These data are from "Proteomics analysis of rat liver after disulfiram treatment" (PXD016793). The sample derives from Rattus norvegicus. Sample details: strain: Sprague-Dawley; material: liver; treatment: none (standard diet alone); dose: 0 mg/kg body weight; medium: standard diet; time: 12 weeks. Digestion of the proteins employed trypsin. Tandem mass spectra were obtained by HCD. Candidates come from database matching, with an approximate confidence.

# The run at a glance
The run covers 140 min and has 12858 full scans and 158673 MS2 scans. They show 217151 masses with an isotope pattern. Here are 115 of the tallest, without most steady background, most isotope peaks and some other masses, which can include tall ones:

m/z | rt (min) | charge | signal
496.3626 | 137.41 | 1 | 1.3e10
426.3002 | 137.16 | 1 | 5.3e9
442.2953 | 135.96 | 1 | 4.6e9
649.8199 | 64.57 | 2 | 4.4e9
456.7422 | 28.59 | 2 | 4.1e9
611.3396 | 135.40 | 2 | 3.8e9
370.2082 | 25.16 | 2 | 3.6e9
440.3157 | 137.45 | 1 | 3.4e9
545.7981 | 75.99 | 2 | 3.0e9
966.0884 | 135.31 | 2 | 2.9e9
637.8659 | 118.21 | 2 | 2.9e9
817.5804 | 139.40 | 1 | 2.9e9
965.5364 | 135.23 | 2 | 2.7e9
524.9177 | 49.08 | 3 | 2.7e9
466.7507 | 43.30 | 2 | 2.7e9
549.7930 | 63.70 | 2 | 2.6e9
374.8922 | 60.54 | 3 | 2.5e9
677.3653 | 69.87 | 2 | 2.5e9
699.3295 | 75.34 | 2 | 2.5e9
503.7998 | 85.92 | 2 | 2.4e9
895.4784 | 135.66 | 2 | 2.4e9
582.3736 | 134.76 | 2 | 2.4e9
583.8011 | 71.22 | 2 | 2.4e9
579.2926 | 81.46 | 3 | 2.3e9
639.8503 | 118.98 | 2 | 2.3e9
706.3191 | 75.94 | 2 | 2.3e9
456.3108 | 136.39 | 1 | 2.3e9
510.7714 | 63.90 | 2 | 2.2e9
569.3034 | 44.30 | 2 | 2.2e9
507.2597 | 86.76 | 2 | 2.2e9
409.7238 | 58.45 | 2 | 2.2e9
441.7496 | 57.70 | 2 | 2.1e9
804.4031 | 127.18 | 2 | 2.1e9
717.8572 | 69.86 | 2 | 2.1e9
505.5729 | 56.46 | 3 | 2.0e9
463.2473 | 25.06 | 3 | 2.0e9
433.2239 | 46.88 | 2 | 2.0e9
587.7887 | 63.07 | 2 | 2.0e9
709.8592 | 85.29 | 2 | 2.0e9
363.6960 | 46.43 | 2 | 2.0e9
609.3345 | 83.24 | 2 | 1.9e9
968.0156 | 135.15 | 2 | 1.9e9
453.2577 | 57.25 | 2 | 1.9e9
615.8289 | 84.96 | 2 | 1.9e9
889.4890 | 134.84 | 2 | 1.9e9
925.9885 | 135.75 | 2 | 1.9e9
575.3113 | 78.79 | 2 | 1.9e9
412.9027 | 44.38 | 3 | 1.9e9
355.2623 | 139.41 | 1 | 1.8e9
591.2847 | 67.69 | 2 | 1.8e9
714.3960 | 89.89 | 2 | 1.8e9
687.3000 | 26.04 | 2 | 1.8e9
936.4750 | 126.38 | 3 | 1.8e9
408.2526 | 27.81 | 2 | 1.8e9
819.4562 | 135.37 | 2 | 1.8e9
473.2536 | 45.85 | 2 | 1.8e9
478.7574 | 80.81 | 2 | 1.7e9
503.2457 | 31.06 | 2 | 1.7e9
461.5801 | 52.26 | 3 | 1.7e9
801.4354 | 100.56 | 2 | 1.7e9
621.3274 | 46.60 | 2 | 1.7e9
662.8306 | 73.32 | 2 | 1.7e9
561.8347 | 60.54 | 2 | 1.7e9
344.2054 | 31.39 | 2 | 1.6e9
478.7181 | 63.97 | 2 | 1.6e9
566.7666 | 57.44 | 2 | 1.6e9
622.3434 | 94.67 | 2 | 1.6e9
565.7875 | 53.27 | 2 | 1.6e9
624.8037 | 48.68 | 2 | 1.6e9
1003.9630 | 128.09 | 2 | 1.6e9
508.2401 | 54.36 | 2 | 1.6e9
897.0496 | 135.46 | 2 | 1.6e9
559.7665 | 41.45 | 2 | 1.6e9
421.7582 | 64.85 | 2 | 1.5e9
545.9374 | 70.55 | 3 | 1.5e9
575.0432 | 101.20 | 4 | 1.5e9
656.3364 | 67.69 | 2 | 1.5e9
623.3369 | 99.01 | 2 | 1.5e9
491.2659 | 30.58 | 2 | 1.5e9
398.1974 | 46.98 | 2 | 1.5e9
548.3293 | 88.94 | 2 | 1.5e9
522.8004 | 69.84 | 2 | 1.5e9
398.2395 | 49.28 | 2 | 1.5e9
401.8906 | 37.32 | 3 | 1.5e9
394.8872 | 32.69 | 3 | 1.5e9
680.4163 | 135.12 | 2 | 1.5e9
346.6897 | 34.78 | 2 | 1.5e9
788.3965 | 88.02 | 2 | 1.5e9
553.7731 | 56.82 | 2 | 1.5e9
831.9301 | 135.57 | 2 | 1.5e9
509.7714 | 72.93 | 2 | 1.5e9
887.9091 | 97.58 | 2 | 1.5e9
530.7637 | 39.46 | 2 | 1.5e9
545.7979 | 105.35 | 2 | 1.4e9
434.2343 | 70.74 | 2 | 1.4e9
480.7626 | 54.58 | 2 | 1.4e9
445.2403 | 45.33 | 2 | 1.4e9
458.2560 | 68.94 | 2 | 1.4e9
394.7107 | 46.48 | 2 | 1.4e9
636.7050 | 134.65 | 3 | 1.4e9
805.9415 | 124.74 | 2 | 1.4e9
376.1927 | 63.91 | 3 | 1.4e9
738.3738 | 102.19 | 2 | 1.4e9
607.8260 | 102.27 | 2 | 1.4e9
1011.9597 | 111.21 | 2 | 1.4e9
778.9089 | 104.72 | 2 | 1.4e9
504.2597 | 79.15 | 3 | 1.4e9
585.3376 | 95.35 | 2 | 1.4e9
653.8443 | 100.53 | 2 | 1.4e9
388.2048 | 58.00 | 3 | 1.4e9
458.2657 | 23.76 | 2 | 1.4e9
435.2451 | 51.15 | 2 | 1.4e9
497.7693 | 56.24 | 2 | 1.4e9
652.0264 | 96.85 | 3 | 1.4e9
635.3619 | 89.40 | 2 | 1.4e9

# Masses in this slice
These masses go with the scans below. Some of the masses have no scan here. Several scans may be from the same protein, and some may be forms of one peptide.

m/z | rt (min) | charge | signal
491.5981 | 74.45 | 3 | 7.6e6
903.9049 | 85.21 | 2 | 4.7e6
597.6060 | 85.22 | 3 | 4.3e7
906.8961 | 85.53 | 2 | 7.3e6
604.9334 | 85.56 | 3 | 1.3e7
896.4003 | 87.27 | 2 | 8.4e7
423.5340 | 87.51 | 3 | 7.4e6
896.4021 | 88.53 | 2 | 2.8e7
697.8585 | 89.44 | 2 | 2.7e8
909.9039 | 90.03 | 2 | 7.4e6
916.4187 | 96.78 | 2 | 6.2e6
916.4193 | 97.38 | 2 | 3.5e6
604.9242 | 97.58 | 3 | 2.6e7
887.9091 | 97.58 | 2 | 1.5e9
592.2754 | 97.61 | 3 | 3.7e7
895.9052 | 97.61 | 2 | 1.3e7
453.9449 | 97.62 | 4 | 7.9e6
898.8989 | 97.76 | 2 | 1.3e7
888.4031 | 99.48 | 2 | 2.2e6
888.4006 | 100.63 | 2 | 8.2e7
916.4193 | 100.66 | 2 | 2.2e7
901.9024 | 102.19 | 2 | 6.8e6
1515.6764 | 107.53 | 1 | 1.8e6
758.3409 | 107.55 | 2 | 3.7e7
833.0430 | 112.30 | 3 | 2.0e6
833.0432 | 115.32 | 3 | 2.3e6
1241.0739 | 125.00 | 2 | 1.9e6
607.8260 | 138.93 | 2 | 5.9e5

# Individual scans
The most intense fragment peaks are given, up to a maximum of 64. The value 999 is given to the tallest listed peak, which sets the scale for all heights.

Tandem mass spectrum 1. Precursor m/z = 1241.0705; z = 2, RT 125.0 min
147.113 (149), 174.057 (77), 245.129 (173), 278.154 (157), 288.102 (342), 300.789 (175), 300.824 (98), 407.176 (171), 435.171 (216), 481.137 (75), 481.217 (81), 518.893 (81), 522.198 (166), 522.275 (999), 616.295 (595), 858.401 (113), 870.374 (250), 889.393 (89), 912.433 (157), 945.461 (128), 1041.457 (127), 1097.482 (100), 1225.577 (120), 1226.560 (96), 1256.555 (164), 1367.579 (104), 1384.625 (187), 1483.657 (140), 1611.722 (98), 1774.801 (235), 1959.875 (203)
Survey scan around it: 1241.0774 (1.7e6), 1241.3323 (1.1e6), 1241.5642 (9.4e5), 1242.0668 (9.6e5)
Possible peptides:
#1 [Acetyl]-MNFSGKYQVQSQENFEPFMK (confidence 0.99)
Fragment ions: [(147.11, "y1"), (174.06, "b1"), (245.13, "PF internal"), (278.15, "y2"), (288.10, "b2"), (407.18, "a3"), (435.17, "b3"), (522.20, "b4"), (522.28, "y4"), (870.37, "b7"), (912.43, "y7"), (1041.46, "y8"), (1225.58, "b10"), (1256.56, "y10"), (1367.58, "y11-NH3"), (1384.63, "y11"), (1611.72, "y13"), (1774.80, "y14"), (1959.88, "b16")]

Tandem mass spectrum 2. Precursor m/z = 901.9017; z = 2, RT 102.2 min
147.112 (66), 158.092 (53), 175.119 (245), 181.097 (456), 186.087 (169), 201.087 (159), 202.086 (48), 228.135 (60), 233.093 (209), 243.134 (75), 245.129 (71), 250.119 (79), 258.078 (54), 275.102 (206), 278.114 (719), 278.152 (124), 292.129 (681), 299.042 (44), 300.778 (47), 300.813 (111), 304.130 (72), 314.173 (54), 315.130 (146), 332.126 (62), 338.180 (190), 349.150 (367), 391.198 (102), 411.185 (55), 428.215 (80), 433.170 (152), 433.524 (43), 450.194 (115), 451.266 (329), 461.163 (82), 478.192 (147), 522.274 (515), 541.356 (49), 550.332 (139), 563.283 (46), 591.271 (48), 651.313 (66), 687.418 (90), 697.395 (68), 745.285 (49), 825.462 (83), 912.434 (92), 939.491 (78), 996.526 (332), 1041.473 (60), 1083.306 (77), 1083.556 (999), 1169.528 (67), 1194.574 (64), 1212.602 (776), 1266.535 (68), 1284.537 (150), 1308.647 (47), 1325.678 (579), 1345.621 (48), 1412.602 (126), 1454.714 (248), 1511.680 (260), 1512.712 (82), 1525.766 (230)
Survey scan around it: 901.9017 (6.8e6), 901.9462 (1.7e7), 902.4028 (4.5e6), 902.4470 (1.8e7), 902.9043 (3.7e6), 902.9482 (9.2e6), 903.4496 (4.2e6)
Relative to scan 1, this peptide measures about 678.34 Da lighter. Shared peaks include scan 1's y1, y2, y4, y7 and y8.
Possible peptides:
#1 YQVQS[Formyl]QENFEPFMK (confidence 0.90)
Fragment ions: [(147.11, "y1"), (275.10, "b2-NH3"), (278.15, "y2"), (292.13, "b2"), (391.20, "b3"), (522.27, "y4"), (651.31, "y5"), (912.43, "y7"), (1041.47, "y8"), (1169.53, "y9"), (1266.54, "y10-H2O"), (1284.54, "y10"), (1412.60, "y11"), (1511.68, "y12")]

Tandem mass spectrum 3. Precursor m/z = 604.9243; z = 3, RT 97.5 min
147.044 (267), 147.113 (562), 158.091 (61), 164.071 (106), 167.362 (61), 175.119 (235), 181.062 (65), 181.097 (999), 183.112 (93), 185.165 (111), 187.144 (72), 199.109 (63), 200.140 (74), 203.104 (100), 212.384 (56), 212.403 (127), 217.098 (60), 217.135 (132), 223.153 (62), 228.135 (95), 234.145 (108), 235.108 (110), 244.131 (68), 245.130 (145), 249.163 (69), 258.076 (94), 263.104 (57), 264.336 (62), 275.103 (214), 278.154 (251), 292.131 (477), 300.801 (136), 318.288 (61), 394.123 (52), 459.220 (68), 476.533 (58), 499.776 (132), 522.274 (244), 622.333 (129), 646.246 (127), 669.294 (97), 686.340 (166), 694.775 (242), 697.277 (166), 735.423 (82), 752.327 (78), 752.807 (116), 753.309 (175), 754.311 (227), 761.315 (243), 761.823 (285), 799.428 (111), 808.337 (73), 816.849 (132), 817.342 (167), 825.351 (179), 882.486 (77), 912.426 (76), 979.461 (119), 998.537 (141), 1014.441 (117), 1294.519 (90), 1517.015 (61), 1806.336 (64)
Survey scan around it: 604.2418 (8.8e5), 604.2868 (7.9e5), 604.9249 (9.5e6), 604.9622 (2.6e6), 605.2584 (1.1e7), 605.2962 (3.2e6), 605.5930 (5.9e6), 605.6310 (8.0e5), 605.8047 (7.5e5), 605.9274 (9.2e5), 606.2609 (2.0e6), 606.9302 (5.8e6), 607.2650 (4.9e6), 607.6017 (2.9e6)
Compared with scan 2, the neutral mass is about 9.96 Da heavier. The peaks in common include that scan's b2, y1, y2, y4 and y7. Moved by the same mass: scan 2's y10 to 1294.52.
Possible peptides:
#1 YQVQSQENFEPFMK with a calcium ion in place of two protons (+37.947 Da) (unlocalised) (confidence 0.90)
Fragment ions: [(147.11, "y1"), (275.10, "b2-NH3"), (278.15, "y2"), (292.13, "b2"), (522.27, "y4"), (752.33, "y12-H2O 2+"), (752.81, "y12-NH3 2+"), (753.31, "y12-NH3 2+ 13C"), (761.32, "y12 2+"), (761.82, "y12 2+ 13C"), (816.85, "y13-NH3 2+"), (825.35, "y13 2+"), (912.43, "y7"), (1294.52, "y10")]

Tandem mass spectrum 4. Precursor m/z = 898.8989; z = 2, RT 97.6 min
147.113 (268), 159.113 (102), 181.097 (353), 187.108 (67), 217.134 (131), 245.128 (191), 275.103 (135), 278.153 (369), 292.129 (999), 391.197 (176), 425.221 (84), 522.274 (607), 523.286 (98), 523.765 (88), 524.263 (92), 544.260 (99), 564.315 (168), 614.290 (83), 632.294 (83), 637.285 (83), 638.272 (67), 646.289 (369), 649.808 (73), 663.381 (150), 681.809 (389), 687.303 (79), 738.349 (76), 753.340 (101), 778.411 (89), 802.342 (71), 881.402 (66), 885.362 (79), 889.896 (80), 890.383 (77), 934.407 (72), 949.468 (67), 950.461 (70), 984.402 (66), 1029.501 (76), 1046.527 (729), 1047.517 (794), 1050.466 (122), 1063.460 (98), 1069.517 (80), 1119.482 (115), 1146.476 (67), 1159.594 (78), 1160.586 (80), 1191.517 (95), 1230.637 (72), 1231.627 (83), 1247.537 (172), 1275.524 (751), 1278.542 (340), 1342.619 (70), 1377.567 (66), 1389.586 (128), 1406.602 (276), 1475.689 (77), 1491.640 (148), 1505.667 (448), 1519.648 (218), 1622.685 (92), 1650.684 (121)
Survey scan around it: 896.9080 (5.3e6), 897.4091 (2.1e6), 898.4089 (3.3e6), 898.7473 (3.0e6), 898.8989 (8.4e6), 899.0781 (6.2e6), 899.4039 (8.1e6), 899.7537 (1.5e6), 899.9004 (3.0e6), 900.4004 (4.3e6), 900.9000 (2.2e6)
Relative to scan 2, this peptide measures about 6.01 Da lighter. The peaks in common include scan 2's b2, b3, y1, y2 and y4. Shifted by that mass: that scan's y10 to 1278.54, y11 to 1406.60, y12 to 1505.67.
Possible peptides:
#1 YQVQSQENFEPFMK, carrying a sodium ion in place of a proton (+21.982 Da) at an undetermined site (confidence 0.90)
Fragment ions: [(147.11, "y1"), (217.13, "PF-CO internal"), (245.13, "PF internal"), (275.10, "b2-NH3"), (278.15, "y2"), (292.13, "b2"), (391.20, "b3"), (425.22, "y3"), (522.27, "y4"), (753.34, "y12 2+"), (889.90, "parent-H2O 2+"), (890.38, "parent-NH3 2+"), (1063.46, "y8"), (1146.48, "b9"), (1191.52, "y9"), (1247.54, "a10"), (1275.52, "b10"), (1278.54, "y10"), (1389.59, "y11-NH3"), (1406.60, "y11"), (1505.67, "y12"), (1519.65, "b12"), (1622.69, "a13"), (1650.68, "b13")]

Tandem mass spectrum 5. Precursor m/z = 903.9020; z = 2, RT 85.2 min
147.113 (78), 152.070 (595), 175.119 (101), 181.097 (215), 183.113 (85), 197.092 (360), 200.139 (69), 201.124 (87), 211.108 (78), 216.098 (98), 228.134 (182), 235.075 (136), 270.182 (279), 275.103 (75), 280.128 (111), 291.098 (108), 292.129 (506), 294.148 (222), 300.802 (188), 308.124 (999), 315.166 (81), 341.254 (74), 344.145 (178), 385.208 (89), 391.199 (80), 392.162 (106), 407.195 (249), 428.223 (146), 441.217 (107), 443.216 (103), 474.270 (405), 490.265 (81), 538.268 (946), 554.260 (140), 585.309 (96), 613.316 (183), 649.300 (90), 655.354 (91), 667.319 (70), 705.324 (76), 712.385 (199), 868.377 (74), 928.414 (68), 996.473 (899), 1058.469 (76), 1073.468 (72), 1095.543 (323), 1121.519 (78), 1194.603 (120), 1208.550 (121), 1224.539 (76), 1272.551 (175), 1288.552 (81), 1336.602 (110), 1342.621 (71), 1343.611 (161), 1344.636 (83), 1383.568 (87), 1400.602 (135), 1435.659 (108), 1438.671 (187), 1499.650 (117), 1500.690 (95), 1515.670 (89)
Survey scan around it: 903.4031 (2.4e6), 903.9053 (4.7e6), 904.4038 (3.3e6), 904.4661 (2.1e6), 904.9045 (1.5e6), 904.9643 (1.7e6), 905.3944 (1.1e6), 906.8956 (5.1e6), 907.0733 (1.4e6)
Possible peptides: no peptide assigned

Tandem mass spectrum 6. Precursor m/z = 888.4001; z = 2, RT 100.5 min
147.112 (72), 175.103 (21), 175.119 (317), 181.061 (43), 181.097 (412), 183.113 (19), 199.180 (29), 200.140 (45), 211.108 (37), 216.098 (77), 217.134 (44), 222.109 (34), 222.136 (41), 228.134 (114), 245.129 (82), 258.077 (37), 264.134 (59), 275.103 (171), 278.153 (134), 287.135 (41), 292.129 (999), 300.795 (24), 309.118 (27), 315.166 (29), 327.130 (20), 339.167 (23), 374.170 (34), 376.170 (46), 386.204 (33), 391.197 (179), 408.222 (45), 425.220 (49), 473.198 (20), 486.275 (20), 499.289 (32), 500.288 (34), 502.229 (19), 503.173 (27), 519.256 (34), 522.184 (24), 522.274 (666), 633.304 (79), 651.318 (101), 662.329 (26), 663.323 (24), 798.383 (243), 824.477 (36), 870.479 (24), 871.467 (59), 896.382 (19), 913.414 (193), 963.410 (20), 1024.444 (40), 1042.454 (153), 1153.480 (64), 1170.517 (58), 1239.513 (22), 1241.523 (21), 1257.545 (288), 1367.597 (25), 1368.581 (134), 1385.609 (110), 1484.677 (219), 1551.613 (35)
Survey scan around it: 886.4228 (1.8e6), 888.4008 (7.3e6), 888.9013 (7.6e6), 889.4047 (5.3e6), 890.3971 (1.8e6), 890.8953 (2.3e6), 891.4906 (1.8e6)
Relative to scan 4, this peptide measures about 21.00 Da lighter. Shared peaks include that scan's b2, b3, y1, y2, y3 and y4. Shifted by that mass: that scan's y8 to 1042.45, y9 to 1170.52, y10 to 1257.55, y11 to 1385.61, y12 to 1484.68.
Possible peptides:
#1 YQVQSQEN[Deamidated]FEPFMK (confidence 0.99)
Fragment ions: [(147.11, "y1"), (200.14, "QV-CO internal"), (216.10, "QS internal"), (217.13, "PF-CO internal"), (228.13, "QV internal"), (245.13, "PF internal"), (264.13, "a2"), (275.10, "b2-NH3"), (278.15, "y2"), (292.13, "b2"), (315.17, "VQS internal"), (374.17, "b3-NH3"), (376.17, "PFM internal"), (391.20, "b3"), (425.22, "y3"), (473.20, "QSQE internal"), (502.23, "b4-NH3"), (519.26, "b4"), (522.27, "y4"), (633.30, "y5-H2O"), (651.32, "y5"), (798.38, "y6"), (896.38, "y7-NH3"), (913.41, "y7"), (1024.44, "y8-H2O"), (1042.45, "y8"), (1153.48, "y9-NH3"), (1170.52, "y9"), (1257.55, "y10"), (1367.60, "y11-H2O"), (1368.58, "y11-NH3"), (1385.61, "y11"), (1484.68, "y12")]

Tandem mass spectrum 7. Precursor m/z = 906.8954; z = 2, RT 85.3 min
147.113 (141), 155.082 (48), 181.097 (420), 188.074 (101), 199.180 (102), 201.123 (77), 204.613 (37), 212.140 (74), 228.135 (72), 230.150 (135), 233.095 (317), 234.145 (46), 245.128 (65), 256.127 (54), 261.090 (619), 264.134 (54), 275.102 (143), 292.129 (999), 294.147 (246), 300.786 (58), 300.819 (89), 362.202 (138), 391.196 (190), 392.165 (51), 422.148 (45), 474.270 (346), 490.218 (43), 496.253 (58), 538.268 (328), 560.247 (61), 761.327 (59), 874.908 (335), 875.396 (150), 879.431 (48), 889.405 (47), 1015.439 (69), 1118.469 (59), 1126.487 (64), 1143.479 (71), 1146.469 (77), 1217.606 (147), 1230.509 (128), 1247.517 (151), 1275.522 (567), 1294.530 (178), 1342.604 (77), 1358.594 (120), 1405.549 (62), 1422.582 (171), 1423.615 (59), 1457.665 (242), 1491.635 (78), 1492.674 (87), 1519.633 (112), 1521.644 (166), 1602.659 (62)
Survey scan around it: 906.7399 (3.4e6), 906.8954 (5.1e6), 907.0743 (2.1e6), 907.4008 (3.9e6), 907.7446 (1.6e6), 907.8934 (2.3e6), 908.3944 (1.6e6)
Relative to scan 4, the neutral mass is about 15.99 Da heavier. The peaks in common include that scan's b2, b3, b9, b10, b12 and y1. Moved by the same mass: that scan's y2 to 294.15, y4 to 538.27, y10 to 1294.53, y11 to 1422.58, y12 to 1521.64.
Possible peptides:
#1 YQVQSQENFEPFM[Oxidation]K with a sodium ion in place of a proton (+21.982 Da) (unlocalised) (confidence 0.90)
Fragment ions: [(147.11, "y1"), (228.14, "QV internal"), (230.15, "y2-CH4SO"), (245.13, "PF internal"), (264.13, "a2"), (275.10, "b2-NH3"), (292.13, "b2"), (294.15, "y2"), (391.20, "b3"), (474.27, "y4-CH4SO"), (538.27, "y4"), (761.33, "y12 2+"), (1015.44, "y8-CH4SO"), (1146.47, "b9"), (1247.52, "a10"), (1275.52, "b10"), (1294.53, "y10"), (1358.59, "y11-CH4SO"), (1405.55, "y11-NH3"), (1422.58, "y11"), (1457.67, "y12-CH4SO"), (1491.64, "a12"), (1519.63, "b12"), (1521.64, "y12")]

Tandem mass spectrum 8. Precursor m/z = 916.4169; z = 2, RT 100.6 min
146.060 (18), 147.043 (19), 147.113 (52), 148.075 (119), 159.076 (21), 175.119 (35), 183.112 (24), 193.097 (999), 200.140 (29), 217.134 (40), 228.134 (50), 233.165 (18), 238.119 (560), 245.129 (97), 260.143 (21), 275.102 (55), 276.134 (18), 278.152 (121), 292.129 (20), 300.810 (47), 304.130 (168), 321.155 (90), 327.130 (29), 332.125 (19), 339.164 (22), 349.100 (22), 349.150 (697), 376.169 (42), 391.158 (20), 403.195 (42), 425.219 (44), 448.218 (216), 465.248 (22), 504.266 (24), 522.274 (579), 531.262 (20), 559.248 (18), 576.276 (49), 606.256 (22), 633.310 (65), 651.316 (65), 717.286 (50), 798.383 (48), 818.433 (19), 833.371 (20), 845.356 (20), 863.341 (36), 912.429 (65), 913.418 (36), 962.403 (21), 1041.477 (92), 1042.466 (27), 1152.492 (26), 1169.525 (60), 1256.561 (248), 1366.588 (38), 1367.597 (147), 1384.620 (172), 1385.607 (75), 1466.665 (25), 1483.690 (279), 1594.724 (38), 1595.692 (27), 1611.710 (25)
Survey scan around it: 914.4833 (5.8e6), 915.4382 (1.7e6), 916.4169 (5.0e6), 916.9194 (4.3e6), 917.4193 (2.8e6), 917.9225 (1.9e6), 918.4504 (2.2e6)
Relative to scan 3, this peptide measures about 19.07 Da heavier. Shared peaks include scan 3's y1, y2, y4 and y7.
Possible peptides:
#1 [Carbamidomethyl]-YQVQSQENFEPFMK (confidence 0.70)
#2 anything else (confidence 0.30)
Fragment ions: [(147.11, "y1"), (193.10, "a1"), (200.14, "QV-CO internal"), (217.13, "PF-CO internal"), (228.13, "QV internal"), (245.13, "PF internal"), (260.14, "y2-H2O"), (278.15, "y2"), (321.16, "a2"), (332.13, "b2-NH3"), (349.15, "b2"), (376.17, "PFM internal"), (391.16, "ENF internal"), (425.22, "y3"), (448.22, "b3"), (504.27, "y4-H2O"), (522.27, "y4"), (559.25, "b4-NH3"), (576.28, "b4"), (633.31, "y5-H2O"), (651.32, "y5"), (798.38, "y6"), (912.43, "y7"), (1041.48, "y8"), (1152.49, "y9-NH3"), (1169.53, "y9"), (1256.56, "y10"), (1367.60, "y11-NH3"), (1384.62, "y11"), (1466.67, "y12-NH3"), (1483.69, "y12"), (1594.72, "y13-NH3")]

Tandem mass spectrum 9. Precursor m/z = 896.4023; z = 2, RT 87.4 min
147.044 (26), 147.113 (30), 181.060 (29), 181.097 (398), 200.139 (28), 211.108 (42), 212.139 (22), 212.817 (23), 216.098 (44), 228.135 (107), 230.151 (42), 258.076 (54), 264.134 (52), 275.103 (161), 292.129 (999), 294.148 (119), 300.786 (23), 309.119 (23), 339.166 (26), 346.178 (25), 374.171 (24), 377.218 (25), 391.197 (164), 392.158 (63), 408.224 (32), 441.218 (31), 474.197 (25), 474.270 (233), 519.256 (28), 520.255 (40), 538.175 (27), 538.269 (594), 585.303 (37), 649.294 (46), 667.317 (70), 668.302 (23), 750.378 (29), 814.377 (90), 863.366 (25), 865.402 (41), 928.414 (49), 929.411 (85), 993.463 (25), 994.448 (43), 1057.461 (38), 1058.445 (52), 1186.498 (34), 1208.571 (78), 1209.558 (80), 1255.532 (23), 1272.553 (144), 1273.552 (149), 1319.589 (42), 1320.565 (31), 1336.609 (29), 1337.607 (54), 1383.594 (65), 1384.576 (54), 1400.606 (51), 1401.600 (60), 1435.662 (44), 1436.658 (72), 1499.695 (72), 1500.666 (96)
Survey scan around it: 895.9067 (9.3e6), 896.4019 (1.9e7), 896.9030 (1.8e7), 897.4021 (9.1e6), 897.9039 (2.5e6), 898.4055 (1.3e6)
Compared with scan 6, this peptide measures about 16.00 Da heavier. Recurring here: that scan's b2, b3, b4 and y1. Moved by the same mass: scan 6's y3 to 441.22, y4 to 538.27, y5 to 667.32, y6 to 814.38, y7 to 929.41.
Possible peptides:
#1 YQVQSQEN[Deamidated]FEPFM[Oxidation]K (confidence 0.90)
#2 YQVQSQ[Deamidated]ENFEPFM[Oxidation]K (confidence 0.10)
The fragments leave the site open.
Fragment ions, assuming the first: [(147.11, "y1"), (200.14, "QV-CO internal"), (216.10, "QS internal"), (228.14, "QV internal"), (230.15, "y2-CH4SO"), (264.13, "a2"), (275.10, "b2-NH3"), (292.13, "b2"), (294.15, "y2"), (374.17, "b3-NH3"), (377.22, "y3-CH4SO"), (391.20, "b3"), (441.22, "y3"), (474.27, "y4-CH4SO"), (519.26, "b4"), (520.26, "y4-H2O"), (538.27, "y4"), (649.29, "y5-H2O"), (667.32, "y5"), (750.38, "y6-CH4SO"), (814.38, "y6"), (929.41, "y7"), (994.45, "y8-CH4SO"), (1058.45, "y8"), (1186.50, "y9"), (1255.53, "y10-H2O"), (1273.55, "y10"), (1337.61, "y11-CH4SO"), (1383.59, "y11-H2O"), (1384.58, "y11-NH3"), (1401.60, "y11"), (1500.67, "y12")]

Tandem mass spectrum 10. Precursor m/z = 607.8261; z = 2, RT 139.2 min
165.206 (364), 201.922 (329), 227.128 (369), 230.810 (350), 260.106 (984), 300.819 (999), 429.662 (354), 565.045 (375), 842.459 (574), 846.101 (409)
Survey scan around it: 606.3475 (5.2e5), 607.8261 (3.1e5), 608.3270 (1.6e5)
Possible peptides:
#1 AMGLPEDLIQK (confidence 0.60)
#2 anything else (confidence 0.40)
Fragment ions: [(260.11, "b3"), (842.46, "y7")]

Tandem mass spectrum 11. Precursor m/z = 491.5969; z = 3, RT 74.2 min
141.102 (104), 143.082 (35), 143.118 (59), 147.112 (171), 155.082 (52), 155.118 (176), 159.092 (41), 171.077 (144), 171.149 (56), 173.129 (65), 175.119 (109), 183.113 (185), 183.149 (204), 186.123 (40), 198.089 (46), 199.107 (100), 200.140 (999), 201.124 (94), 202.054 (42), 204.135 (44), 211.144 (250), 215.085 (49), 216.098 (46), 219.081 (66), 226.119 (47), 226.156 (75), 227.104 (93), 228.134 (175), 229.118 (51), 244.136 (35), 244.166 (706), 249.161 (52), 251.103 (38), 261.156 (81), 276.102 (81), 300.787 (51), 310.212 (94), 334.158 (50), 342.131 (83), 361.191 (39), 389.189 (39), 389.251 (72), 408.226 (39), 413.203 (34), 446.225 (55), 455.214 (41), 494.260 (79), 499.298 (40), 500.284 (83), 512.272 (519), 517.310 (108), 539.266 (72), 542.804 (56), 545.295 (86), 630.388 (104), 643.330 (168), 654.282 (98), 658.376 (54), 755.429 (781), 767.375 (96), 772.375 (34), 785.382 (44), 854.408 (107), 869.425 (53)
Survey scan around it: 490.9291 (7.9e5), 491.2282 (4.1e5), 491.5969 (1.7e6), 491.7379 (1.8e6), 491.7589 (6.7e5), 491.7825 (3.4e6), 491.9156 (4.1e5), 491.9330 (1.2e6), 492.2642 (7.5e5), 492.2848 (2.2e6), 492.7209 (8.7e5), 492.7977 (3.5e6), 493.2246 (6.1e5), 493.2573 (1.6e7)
Possible peptides:
#1 AM[Oxidation]GLPEDLIQK[Carbamidomethyl]GK (confidence 0.35)
#2 anything else (confidence 0.65)
Fragment ions: [(147.11, "y1"), (155.08, "b2-CH4SO"), (186.12, "y2-H2O"), (204.14, "y2"), (219.08, "b2"), (276.10, "b3"), (361.19, "a4"), (389.19, "b4"), (389.25, "y3"), (499.30, "y4-H2O"), (500.28, "y4-NH3"), (517.31, "y4"), (542.80, "y9 2+"), (630.39, "y5")]

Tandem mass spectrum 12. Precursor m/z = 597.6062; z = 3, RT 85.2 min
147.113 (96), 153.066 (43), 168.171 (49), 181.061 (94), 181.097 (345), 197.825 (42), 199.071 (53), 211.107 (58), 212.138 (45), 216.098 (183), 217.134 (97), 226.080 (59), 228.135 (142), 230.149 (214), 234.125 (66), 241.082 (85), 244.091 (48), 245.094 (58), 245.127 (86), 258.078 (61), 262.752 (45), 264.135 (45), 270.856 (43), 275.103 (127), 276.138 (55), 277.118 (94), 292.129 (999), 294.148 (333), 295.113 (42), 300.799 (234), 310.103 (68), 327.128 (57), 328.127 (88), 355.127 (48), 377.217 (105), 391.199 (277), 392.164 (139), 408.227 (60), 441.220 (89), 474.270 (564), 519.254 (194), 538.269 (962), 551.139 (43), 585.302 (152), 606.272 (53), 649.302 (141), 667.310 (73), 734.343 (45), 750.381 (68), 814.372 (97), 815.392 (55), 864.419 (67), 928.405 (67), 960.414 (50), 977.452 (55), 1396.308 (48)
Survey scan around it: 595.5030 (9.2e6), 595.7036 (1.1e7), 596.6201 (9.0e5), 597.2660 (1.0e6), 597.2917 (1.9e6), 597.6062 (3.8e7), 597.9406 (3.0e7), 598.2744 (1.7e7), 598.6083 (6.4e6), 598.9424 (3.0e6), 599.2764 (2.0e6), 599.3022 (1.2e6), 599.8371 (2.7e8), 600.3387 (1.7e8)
Compared with scan 9, the neutral mass is about 0.99 Da lighter. Recurring here: scan 9's b3, b4, y1, y2, y3, y4, y5 and y6.
Possible peptides:
#1 YQVQSQENFEPFM[Oxidation]K (confidence 0.99)
Fragment ions: [(147.11, "y1"), (216.10, "QS internal"), (217.13, "PF-CO internal"), (228.14, "QV internal"), (230.15, "y2-CH4SO"), (244.09, "EN internal"), (245.13, "PF internal"), (264.14, "a2"), (275.10, "b2-NH3"), (276.14, "y2-H2O"), (277.12, "y2-NH3"), (292.13, "b2"), (294.15, "y2"), (295.11, "FM[Oxidation] internal"), (377.22, "y3-CH4SO"), (391.20, "b3"), (392.16, "PFM[Oxidation] internal"), (441.22, "y3"), (474.27, "y4-CH4SO"), (519.25, "b4"), (538.27, "y4"), (649.30, "y5-H2O"), (667.31, "y5"), (734.34, "b6"), (750.38, "y6-CH4SO"), (814.37, "y6"), (864.42, "y7-CH4SO"), (960.41, "b8-NH3"), (977.45, "b8")]

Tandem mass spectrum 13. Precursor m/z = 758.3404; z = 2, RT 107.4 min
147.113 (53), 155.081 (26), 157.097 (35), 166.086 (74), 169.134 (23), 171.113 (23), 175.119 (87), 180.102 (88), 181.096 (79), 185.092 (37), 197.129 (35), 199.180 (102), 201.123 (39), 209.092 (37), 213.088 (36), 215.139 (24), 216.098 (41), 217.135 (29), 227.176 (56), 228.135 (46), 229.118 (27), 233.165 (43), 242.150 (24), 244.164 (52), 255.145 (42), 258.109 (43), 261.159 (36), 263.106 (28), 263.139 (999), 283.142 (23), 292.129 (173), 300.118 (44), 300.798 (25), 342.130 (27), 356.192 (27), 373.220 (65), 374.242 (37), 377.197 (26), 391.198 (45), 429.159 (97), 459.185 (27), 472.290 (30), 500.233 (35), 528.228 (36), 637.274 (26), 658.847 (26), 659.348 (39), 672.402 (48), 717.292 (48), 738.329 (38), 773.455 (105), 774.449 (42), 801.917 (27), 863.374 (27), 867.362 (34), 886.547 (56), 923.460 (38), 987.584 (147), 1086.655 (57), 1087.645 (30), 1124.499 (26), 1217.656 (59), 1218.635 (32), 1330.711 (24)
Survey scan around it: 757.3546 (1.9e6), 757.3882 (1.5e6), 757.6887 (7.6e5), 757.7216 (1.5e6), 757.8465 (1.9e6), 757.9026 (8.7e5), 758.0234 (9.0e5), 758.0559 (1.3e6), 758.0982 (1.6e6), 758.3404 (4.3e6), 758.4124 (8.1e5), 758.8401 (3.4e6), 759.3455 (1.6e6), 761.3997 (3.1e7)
Relative to scan 12, this peptide measures about 275.13 Da lighter. The peaks in common include scan 12's b2 and b3. Moved by the same mass: that scan's y3 to 166.09 (y1 here), y4 to 263.14 (y2 here).
Possible peptides:
#1 YQVQSQENFEPF (confidence 0.99)
Fragment ions: [(166.09, "y1"), (263.14, "y2"), (292.13, "b2"), (356.19, "QVQ internal"), (391.20, "b3"), (459.19, "SQEN internal"), (1124.50, "b9")]

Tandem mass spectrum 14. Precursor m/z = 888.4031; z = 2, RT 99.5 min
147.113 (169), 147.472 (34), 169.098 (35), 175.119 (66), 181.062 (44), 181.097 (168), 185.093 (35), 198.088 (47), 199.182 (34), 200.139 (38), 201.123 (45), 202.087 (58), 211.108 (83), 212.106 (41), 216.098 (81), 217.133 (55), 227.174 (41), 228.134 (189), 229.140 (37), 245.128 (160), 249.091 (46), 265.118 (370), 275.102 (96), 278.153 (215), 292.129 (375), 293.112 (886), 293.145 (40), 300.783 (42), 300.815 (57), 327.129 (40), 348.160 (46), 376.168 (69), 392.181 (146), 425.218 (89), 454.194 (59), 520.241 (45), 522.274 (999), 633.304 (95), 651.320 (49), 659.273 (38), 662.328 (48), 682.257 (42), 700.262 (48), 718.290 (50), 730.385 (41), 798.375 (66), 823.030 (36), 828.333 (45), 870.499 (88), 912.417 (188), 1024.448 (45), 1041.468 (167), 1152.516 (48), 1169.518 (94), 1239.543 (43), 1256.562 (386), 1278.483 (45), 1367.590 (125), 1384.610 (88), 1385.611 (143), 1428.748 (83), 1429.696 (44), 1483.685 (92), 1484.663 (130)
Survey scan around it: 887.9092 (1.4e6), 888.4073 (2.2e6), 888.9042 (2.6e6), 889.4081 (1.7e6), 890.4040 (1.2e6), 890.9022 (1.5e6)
Same precursor as scan 6. A modification may sit on another residue here, which would move the fragments between the two sites. Recurring here: scan 6's y1, y2, y3, y4, y5 and y6.
Possible peptides:
#1 YQ[Deamidated]VQSQENFEPFMK (confidence 0.85)
#2 anything else (confidence 0.15)
Fragment ions: [(147.11, "y1"), (198.09, "QS-H2O internal"), (200.14, "VQ-CO internal"), (216.10, "QS internal"), (217.13, "PF-CO internal"), (228.13, "VQ internal"), (245.13, "PF internal"), (265.12, "a2"), (275.10, "b2-H2O"), (278.15, "y2"), (293.11, "b2"), (376.17, "PFM internal"), (392.18, "b3"), (425.22, "y3"), (520.24, "b4"), (522.27, "y4"), (633.30, "y5-H2O"), (651.32, "y5"), (798.38, "y6"), (912.42, "y7"), (1024.45, "y8-NH3"), (1041.47, "y8"), (1152.52, "y9-NH3"), (1169.52, "y9"), (1239.54, "y10-NH3"), (1256.56, "y10"), (1367.59, "y11-NH3"), (1384.61, "y11"), (1385.61, "y11 13C"), (1483.69, "y12")]

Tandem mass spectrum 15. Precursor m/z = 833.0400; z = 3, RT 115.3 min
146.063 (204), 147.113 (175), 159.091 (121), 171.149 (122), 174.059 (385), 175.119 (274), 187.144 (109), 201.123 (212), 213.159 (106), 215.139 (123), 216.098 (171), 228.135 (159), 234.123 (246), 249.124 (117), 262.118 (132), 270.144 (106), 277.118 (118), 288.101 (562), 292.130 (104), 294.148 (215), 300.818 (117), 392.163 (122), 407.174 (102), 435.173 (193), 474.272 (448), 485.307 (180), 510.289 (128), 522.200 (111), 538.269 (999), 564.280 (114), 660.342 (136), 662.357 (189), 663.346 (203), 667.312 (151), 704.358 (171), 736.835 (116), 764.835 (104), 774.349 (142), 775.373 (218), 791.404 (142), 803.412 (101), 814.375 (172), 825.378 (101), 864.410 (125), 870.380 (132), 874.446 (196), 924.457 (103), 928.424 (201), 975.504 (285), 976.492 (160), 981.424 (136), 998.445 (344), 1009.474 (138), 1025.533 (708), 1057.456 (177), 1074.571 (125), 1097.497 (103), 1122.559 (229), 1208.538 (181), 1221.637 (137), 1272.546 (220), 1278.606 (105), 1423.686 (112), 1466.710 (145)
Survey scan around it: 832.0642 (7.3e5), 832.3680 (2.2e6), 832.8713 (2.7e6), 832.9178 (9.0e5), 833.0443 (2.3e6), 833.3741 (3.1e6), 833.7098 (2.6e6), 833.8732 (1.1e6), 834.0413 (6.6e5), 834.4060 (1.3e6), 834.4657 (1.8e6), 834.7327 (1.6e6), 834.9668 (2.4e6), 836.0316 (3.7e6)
Compared with scan 1, the neutral mass is about 15.97 Da heavier. Shared peaks include scan 1's b1, b2, b3, b4, b7 and y1. Moved by the same mass: scan 1's y7 to 928.42, y10 to 1272.55.
Possible peptides:
#1 [Acetyl]-MNFSGKYQVQSQENFEPFM[Oxidation]K (confidence 0.90)
Fragment ions: [(146.06, "a1"), (147.11, "y1"), (174.06, "b1"), (277.12, "y2-NH3"), (288.10, "b2"), (292.13, "FSG internal"), (294.15, "y2"), (392.16, "PFM[Oxidation] internal"), (407.17, "a3"), (435.17, "b3"), (474.27, "y4-CH4SO"), (522.20, "b4"), (538.27, "y4"), (667.31, "y5"), (814.38, "y6"), (870.38, "b7"), (928.42, "y7"), (981.42, "b8-NH3"), (998.45, "b8"), (1057.46, "y8"), (1097.50, "b9"), (1208.54, "b10-NH3"), (1272.55, "y10")]

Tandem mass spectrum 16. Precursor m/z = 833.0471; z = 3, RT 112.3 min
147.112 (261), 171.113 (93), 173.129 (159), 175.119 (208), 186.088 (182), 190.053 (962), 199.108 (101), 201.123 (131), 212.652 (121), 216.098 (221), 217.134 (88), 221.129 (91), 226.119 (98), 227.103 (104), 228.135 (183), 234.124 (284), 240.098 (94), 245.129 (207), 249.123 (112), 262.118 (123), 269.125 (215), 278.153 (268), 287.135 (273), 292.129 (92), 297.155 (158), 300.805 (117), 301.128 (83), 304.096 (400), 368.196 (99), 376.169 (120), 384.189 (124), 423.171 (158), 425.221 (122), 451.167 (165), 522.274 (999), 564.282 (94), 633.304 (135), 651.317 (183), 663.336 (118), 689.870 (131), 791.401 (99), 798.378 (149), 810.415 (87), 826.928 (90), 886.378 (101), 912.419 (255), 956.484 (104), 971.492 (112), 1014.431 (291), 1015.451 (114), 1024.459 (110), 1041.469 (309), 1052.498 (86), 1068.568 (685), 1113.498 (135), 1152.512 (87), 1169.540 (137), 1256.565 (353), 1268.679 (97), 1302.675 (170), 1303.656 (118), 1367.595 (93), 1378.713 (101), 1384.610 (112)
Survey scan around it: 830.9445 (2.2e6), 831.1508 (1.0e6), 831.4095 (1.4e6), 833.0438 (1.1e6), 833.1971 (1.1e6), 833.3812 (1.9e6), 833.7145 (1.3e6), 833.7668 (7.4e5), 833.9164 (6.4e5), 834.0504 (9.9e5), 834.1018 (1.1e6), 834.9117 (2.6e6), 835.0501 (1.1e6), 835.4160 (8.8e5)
Relative to scan 1, this peptide measures about 15.99 Da heavier. Shared peaks include that scan's y1, y2, y4, y7, y8, y10 and y11. Shifted by that mass: that scan's b1 to 190.05, b2 to 304.10, b3 to 451.17, b7 to 886.38.
Possible peptides:
#1 [Acetyl]-M[Oxidation]NFSGKYQVQSQENFEPFMK (confidence 0.99)
Fragment ions: [(147.11, "y1"), (190.05, "b1"), (199.11, "EP-CO internal"), (216.10, "QS internal"), (217.13, "PF-CO internal"), (227.10, "EP internal"), (228.14, "QV internal"), (234.12, "NF-CO internal"), (240.10, "b2-CH4SO"), (245.13, "PF internal"), (262.12, "NF internal"), (278.15, "y2"), (292.13, "YQ internal"), (304.10, "b2"), (376.17, "PFM internal"), (423.17, "a3"), (425.22, "y3"), (451.17, "b3"), (522.27, "y4"), (633.30, "y5-H2O"), (651.32, "y5"), (798.38, "y6"), (886.38, "b7"), (912.42, "y7"), (1014.43, "b8"), (1024.46, "y8-NH3"), (1041.47, "y8"), (1113.50, "b9"), (1152.51, "y9-NH3"), (1169.54, "y9"), (1256.57, "y10"), (1367.60, "y11-NH3"), (1384.61, "y11")]

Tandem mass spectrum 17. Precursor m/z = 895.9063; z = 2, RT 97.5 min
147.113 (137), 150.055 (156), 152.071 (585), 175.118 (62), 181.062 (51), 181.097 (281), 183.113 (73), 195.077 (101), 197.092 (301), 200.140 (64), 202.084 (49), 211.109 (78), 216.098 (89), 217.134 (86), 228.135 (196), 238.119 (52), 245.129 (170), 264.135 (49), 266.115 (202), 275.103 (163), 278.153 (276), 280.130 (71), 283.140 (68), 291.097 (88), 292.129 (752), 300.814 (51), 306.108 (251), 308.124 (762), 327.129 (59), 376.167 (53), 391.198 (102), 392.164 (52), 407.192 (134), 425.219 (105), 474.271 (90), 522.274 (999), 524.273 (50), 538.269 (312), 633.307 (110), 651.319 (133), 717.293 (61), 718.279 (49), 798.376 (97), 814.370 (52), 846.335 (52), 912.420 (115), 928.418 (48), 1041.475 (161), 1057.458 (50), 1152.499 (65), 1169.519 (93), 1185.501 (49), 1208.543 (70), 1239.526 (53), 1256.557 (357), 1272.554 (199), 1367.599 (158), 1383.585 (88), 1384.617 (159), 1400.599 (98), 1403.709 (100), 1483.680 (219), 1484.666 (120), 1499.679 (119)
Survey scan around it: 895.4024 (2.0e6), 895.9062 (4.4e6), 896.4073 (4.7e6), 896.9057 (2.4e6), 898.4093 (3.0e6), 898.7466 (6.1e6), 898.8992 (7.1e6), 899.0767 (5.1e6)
The same neutral mass as scan 12, at another charge, but 12 min later. The peaks in common include that scan's b2, b3, y1, y4 and y6.
Possible peptides:
#1 YQVQSQENFEPFM[Oxidation]K (confidence 0.98)
Fragment ions: [(147.11, "y1"), (264.14, "a2"), (275.10, "b2-NH3"), (292.13, "b2"), (391.20, "b3"), (392.16, "PFM[Oxidation] internal"), (474.27, "y4-CH4SO"), (538.27, "y4"), (814.37, "y6"), (928.42, "y7"), (1057.46, "y8"), (1272.55, "y10"), (1383.59, "y11-NH3"), (1400.60, "y11"), (1499.68, "y12")]

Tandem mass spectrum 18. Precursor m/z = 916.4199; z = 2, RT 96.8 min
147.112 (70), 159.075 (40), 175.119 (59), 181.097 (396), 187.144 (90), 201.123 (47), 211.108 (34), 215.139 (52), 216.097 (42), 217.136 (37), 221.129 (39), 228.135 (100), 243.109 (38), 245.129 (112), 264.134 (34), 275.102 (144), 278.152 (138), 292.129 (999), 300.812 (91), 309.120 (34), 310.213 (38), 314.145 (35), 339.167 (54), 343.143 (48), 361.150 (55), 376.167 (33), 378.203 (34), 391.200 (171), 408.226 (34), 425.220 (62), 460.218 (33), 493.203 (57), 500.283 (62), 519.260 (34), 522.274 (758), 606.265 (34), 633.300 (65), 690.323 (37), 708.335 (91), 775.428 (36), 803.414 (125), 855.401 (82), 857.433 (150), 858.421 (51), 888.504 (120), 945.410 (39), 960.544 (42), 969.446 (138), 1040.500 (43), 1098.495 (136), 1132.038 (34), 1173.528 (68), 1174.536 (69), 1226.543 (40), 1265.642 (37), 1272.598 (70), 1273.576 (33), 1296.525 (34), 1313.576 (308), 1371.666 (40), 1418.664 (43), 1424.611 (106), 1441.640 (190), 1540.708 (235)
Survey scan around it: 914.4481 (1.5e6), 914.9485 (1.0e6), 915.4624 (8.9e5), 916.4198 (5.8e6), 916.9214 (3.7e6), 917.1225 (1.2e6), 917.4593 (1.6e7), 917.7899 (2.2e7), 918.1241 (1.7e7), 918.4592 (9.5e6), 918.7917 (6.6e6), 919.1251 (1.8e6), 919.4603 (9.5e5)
Compared with scan 3, the neutral mass is about 19.07 Da heavier. Shared peaks include scan 3's b2, y1, y2 and y4. Shifted by that mass: that scan's y10 to 1313.58.
Possible peptides:
#1 YQVQSQENFE[Carbamidomethyl]PFMK (confidence 0.90)
Fragment ions: [(147.11, "y1"), (216.10, "QS internal"), (228.14, "QV internal"), (245.13, "PF internal"), (264.13, "a2"), (275.10, "b2-NH3"), (278.15, "y2"), (292.13, "b2"), (376.17, "PFM internal"), (391.20, "b3"), (425.22, "y3"), (519.26, "b4"), (522.27, "y4"), (690.32, "y5-H2O"), (708.34, "y5"), (855.40, "y6"), (969.45, "y7"), (1098.50, "y8"), (1226.54, "y9"), (1313.58, "y10"), (1424.61, "y11-NH3"), (1441.64, "y11"), (1540.71, "y12")]

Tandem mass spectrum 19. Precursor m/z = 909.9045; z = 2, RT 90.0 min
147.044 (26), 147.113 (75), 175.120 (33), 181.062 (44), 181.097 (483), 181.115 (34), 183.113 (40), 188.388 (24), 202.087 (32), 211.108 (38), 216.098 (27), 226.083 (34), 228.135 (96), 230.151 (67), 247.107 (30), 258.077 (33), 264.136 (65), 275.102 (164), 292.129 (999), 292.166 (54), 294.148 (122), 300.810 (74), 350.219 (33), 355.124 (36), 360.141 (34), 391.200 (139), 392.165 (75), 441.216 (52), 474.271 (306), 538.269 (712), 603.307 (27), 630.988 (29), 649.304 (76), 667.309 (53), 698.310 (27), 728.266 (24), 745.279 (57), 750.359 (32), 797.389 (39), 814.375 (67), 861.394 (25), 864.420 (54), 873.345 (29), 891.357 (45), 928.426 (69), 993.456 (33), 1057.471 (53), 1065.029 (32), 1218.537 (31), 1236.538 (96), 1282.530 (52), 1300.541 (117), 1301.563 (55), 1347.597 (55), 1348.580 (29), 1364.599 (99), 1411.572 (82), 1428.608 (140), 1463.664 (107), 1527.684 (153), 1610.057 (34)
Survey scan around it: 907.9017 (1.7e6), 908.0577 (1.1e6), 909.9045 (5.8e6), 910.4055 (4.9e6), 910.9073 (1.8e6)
Relative to scan 2, the neutral mass is about 16.01 Da heavier. Recurring here: scan 2's b2, b3 and y1. Shifted by that mass: scan 2's y4 to 538.27, y5 to 667.31, y7 to 928.43, y8 to 1057.47, y10 to 1300.54.
Possible peptides:
#1 YQVQS[Formyl]QENFEPFM[Oxidation]K (confidence 0.90)
Fragment ions: [(147.11, "y1"), (228.14, "QV internal"), (230.15, "y2-CH4SO"), (264.14, "a2"), (275.10, "b2-NH3"), (292.13, "b2"), (294.15, "y2"), (391.20, "b3"), (392.17, "PFM[Oxidation] internal"), (441.22, "y3"), (474.27, "y4-CH4SO"), (538.27, "y4"), (649.30, "y5-H2O"), (667.31, "y5"), (814.38, "y6"), (864.42, "y7-CH4SO"), (928.43, "y7"), (1057.47, "y8"), (1282.53, "y10-H2O"), (1300.54, "y10"), (1411.57, "y11-NH3"), (1428.61, "y11"), (1527.68, "y12")]

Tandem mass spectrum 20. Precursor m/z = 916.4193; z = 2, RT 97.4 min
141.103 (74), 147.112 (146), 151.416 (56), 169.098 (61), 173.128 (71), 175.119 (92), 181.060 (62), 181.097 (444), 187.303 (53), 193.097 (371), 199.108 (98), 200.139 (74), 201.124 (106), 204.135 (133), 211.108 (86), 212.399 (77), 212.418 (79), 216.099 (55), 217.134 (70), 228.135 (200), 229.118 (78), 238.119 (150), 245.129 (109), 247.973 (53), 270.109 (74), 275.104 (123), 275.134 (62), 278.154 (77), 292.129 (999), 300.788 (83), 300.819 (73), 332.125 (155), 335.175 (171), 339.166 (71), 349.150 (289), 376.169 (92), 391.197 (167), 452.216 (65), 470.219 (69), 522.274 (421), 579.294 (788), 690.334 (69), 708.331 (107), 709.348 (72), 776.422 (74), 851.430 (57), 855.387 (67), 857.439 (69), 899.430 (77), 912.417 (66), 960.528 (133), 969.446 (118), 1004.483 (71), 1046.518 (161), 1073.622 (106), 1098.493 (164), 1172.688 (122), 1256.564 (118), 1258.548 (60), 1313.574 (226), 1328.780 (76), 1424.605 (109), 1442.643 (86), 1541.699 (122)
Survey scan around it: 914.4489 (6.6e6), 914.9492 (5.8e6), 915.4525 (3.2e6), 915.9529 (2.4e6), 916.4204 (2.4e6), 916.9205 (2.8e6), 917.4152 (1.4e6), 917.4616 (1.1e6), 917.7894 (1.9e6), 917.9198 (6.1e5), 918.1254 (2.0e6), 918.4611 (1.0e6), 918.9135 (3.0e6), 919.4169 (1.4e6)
Possible peptides:
#1 YQVQSQENFEPFMK[Carbamidomethyl] (confidence 0.45)
#2 YQVQSQENFE[Carbamidomethyl]PFMK (confidence 0.15)
#3 YQVQSQENFEPFM[Carbamidomethyl]K (confidence 0.15)
#4 anything else (confidence 0.25)
The fragments leave the site open.
Fragment ions, assuming the first: [(204.14, "y1"), (275.10, "b2-NH3"), (292.13, "b2"), (335.18, "y2"), (376.17, "PFM internal"), (391.20, "b3"), (579.29, "y4"), (690.33, "y5-H2O"), (708.33, "y5"), (969.45, "y7"), (1098.49, "y8"), (1313.57, "y10"), (1424.61, "y11-NH3")]

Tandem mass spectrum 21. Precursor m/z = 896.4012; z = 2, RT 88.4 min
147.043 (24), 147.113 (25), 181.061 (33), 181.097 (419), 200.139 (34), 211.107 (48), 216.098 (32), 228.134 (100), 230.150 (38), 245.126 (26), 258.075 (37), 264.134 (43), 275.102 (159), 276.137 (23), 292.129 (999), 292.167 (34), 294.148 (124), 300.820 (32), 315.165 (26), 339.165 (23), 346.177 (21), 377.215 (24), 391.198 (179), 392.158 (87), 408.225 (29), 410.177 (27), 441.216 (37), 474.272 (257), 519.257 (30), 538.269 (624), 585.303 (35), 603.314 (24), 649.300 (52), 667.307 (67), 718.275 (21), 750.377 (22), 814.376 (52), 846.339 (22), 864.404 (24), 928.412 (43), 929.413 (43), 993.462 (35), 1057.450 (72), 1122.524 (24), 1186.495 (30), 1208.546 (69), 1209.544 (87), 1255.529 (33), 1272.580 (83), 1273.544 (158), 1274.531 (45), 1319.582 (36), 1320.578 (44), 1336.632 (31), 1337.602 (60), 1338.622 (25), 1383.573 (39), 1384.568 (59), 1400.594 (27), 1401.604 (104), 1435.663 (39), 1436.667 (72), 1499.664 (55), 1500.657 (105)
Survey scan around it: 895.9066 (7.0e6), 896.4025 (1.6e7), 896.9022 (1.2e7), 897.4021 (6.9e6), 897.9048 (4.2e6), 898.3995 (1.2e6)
The same precursor as scan 9. A modification may sit on another residue here, which would move the fragments between the two sites. The peaks in common include scan 9's y3, y4, y5, y6, y9, y10, y11 and y12.
Possible peptides:
#1 YQVQSQ[Deamidated]ENFEPFM[Oxidation]K (confidence 0.80)
#2 YQVQSQEN[Deamidated]FEPFM[Oxidation]K (confidence 0.20)
The fragments leave the site open.
Fragment ions, assuming the first: [(147.11, "y1"), (200.14, "QV-CO internal"), (216.10, "QS internal"), (228.13, "QV internal"), (230.15, "y2-CH4SO"), (245.13, "PF internal"), (264.13, "a2"), (275.10, "b2-NH3"), (276.14, "y2-H2O"), (292.13, "b2"), (294.15, "y2"), (315.17, "VQS internal"), (377.22, "y3-CH4SO"), (391.20, "b3"), (441.22, "y3"), (474.27, "y4-CH4SO"), (519.26, "b4"), (538.27, "y4"), (603.31, "y5-CH4SO"), (649.30, "y5-H2O"), (667.31, "y5"), (750.38, "y6-CH4SO"), (814.38, "y6"), (864.40, "parent-CH4SO 2+"), (928.41, "y7"), (929.41, "y7 13C"), (993.46, "y8-CH4SO"), (1057.45, "y8"), (1186.50, "y9"), (1209.54, "y10-CH4SO"), (1255.53, "y10-H2O"), (1273.54, "y10"), (1337.60, "y11-CH4SO"), (1383.57, "y11-H2O"), (1384.57, "y11-NH3"), (1401.60, "y11"), (1436.67, "y12-CH4SO"), (1500.66, "y12")]

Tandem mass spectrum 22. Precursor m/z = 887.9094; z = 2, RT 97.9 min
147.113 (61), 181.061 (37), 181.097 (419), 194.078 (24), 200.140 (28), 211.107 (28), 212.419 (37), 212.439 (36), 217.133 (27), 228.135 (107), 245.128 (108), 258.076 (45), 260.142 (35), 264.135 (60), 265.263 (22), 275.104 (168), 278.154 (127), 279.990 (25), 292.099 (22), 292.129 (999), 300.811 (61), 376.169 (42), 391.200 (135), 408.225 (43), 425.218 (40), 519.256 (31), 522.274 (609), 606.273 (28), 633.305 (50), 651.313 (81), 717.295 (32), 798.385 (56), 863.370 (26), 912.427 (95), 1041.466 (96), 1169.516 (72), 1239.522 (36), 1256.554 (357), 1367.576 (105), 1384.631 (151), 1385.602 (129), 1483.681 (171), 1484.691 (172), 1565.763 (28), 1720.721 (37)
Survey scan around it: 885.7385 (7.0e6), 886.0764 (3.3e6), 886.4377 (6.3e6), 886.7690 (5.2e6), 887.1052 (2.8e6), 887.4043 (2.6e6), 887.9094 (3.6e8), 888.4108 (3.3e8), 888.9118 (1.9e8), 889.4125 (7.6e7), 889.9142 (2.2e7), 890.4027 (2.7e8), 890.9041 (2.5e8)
Against scan 18, the neutral mass is about 57.02 Da lighter. Recurring here: scan 18's b2, b3, b4, y1, y2, y3 and y4. Moved by the same mass: scan 18's y5 to 651.31, y6 to 798.39, y7 to 912.43, y8 to 1041.47, y9 to 1169.52.
Possible peptides:
#1 YQVQSQENFEPFMK (confidence 0.99)
Fragment ions: [(147.11, "y1"), (200.14, "QV-CO internal"), (217.13, "PF-CO internal"), (228.14, "QV internal"), (245.13, "PF internal"), (260.14, "y2-H2O"), (264.14, "a2"), (275.10, "b2-NH3"), (278.15, "y2"), (292.13, "b2"), (376.17, "PFM internal"), (391.20, "b3"), (425.22, "y3"), (519.26, "b4"), (522.27, "y4"), (633.31, "y5-H2O"), (651.31, "y5"), (798.39, "y6"), (912.43, "y7"), (1041.47, "y8"), (1169.52, "y9"), (1239.52, "y10-NH3"), (1256.55, "y10"), (1367.58, "y11-NH3"), (1384.63, "y11"), (1483.68, "y12"), (1484.69, "y12 13C")]

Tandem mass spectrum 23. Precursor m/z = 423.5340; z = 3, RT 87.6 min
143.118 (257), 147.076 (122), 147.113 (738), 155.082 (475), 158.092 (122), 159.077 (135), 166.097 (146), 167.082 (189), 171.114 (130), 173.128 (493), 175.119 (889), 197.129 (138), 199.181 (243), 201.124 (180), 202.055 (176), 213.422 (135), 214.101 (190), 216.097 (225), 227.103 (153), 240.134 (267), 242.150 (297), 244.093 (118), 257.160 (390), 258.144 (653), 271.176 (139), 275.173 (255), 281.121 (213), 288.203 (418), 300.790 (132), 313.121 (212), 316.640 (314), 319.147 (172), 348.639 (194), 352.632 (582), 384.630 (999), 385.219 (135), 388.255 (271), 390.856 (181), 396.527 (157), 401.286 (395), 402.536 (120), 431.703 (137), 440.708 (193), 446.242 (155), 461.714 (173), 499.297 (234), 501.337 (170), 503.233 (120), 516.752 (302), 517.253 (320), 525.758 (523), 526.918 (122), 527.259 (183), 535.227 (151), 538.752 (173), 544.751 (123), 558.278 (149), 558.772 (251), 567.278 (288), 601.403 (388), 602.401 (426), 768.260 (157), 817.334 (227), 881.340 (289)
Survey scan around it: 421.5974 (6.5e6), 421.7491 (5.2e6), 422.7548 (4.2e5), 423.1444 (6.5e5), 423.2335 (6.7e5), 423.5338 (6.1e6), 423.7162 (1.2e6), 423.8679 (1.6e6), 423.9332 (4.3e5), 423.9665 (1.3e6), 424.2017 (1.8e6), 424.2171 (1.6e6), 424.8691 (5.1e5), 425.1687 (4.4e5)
Possible peptides:
#1 AM[Oxidation]GLPEDLIQK and a calcium ion in place of two protons (+37.947 Da), position not fixed by the fragments (confidence 0.90)
Fragment ions: [(147.11, "y1"), (155.08, "b2-CH4SO"), (257.16, "y2-H2O"), (258.14, "y2-NH3"), (275.17, "y2"), (388.26, "y3"), (431.70, "y7-H2O 2+"), (440.71, "y7 2+"), (501.34, "y4"), (516.75, "y9-H2O 2+"), (517.25, "y9-NH3 2+"), (525.76, "y9 2+"), (768.26, "b7"), (881.34, "b8")]

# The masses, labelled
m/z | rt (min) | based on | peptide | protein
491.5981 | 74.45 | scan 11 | AM[Oxidation]GLPEDLIQK[Carbamidomethyl]GK (only a guess) | Fabp1, if the peptide is right
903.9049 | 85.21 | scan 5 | unassigned | -
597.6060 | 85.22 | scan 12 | YQVQSQENFEPFM[Oxidation]K | Fabp1
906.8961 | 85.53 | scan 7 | YQVQSQENFEPFM[Oxidation]K + a sodium ion in place of a proton (+21.982 Da) (site open) | Fabp1
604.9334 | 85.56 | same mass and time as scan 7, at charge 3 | YQVQSQENFEPFM[Oxidation]K and a sodium ion in place of a proton (+21.982 Da), position not fixed by the fragments | Fabp1
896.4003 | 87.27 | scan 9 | YQVQSQEN[Deamidated]FEPFM[Oxidation]K (site uncertain) | Fabp1
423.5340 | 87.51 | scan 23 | AM[Oxidation]GLPEDLIQK with a calcium ion in place of two protons (+37.947 Da); the site is not settled | Fabp1
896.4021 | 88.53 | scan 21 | YQVQSQ[Deamidated]ENFEPFM[Oxidation]K (site uncertain) | Fabp1
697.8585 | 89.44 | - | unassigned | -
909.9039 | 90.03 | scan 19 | YQVQS[Formyl]QENFEPFM[Oxidation]K | Fabp1
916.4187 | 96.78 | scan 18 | YQVQSQENFE[Carbamidomethyl]PFMK | Fabp1
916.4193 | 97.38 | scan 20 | YQVQSQENFEPFMK[Carbamidomethyl] (only a guess) | Fabp1, if the peptide is right
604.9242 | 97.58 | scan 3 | YQVQSQENFEPFMK with a calcium ion in place of two protons (+37.947 Da) (unlocalised) | Fabp1
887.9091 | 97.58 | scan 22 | YQVQSQENFEPFMK | Fabp1
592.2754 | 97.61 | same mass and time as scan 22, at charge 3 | YQVQSQENFEPFMK | Fabp1
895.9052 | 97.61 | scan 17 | YQVQSQENFEPFM[Oxidation]K | Fabp1
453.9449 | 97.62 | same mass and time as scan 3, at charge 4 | YQVQSQENFEPFMK with a calcium ion in place of two protons (+37.947 Da) (unlocalised) | Fabp1
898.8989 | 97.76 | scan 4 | YQVQSQENFEPFMK, carrying a sodium ion in place of a proton (+21.982 Da) at an undetermined site | Fabp1
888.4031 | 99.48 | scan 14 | YQ[Deamidated]VQSQENFEPFMK | Fabp1
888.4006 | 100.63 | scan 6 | YQVQSQEN[Deamidated]FEPFMK | Fabp1
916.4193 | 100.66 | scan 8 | [Carbamidomethyl]-YQVQSQENFEPFMK (uncertain) | Fabp1, if the peptide is right
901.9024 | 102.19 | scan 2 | YQVQS[Formyl]QENFEPFMK | Fabp1
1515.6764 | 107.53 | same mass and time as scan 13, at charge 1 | YQVQSQENFEPF | Fabp1
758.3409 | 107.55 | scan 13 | YQVQSQENFEPF | Fabp1
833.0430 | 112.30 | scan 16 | [Acetyl]-M[Oxidation]NFSGKYQVQSQENFEPFMK | Fabp1
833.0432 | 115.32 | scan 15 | [Acetyl]-MNFSGKYQVQSQENFEPFM[Oxidation]K | Fabp1
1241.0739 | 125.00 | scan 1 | [Acetyl]-MNFSGKYQVQSQENFEPFMK | Fabp1
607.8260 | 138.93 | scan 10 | AMGLPEDLIQK (uncertain) | Fabp1, if the peptide is right

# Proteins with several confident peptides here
- Scans 1, 2, 3, 4, 6, 7, 9, 12, 13, 14, 15, 16, 17, 18, 19, 21, 22 and 23: 4 peptides of Fatty acid-binding protein, liver (Fabp1, P02692). These scans cover residues 1-31 of its 127 residues. Scans 8, 10, 11 and 20 may belong here too.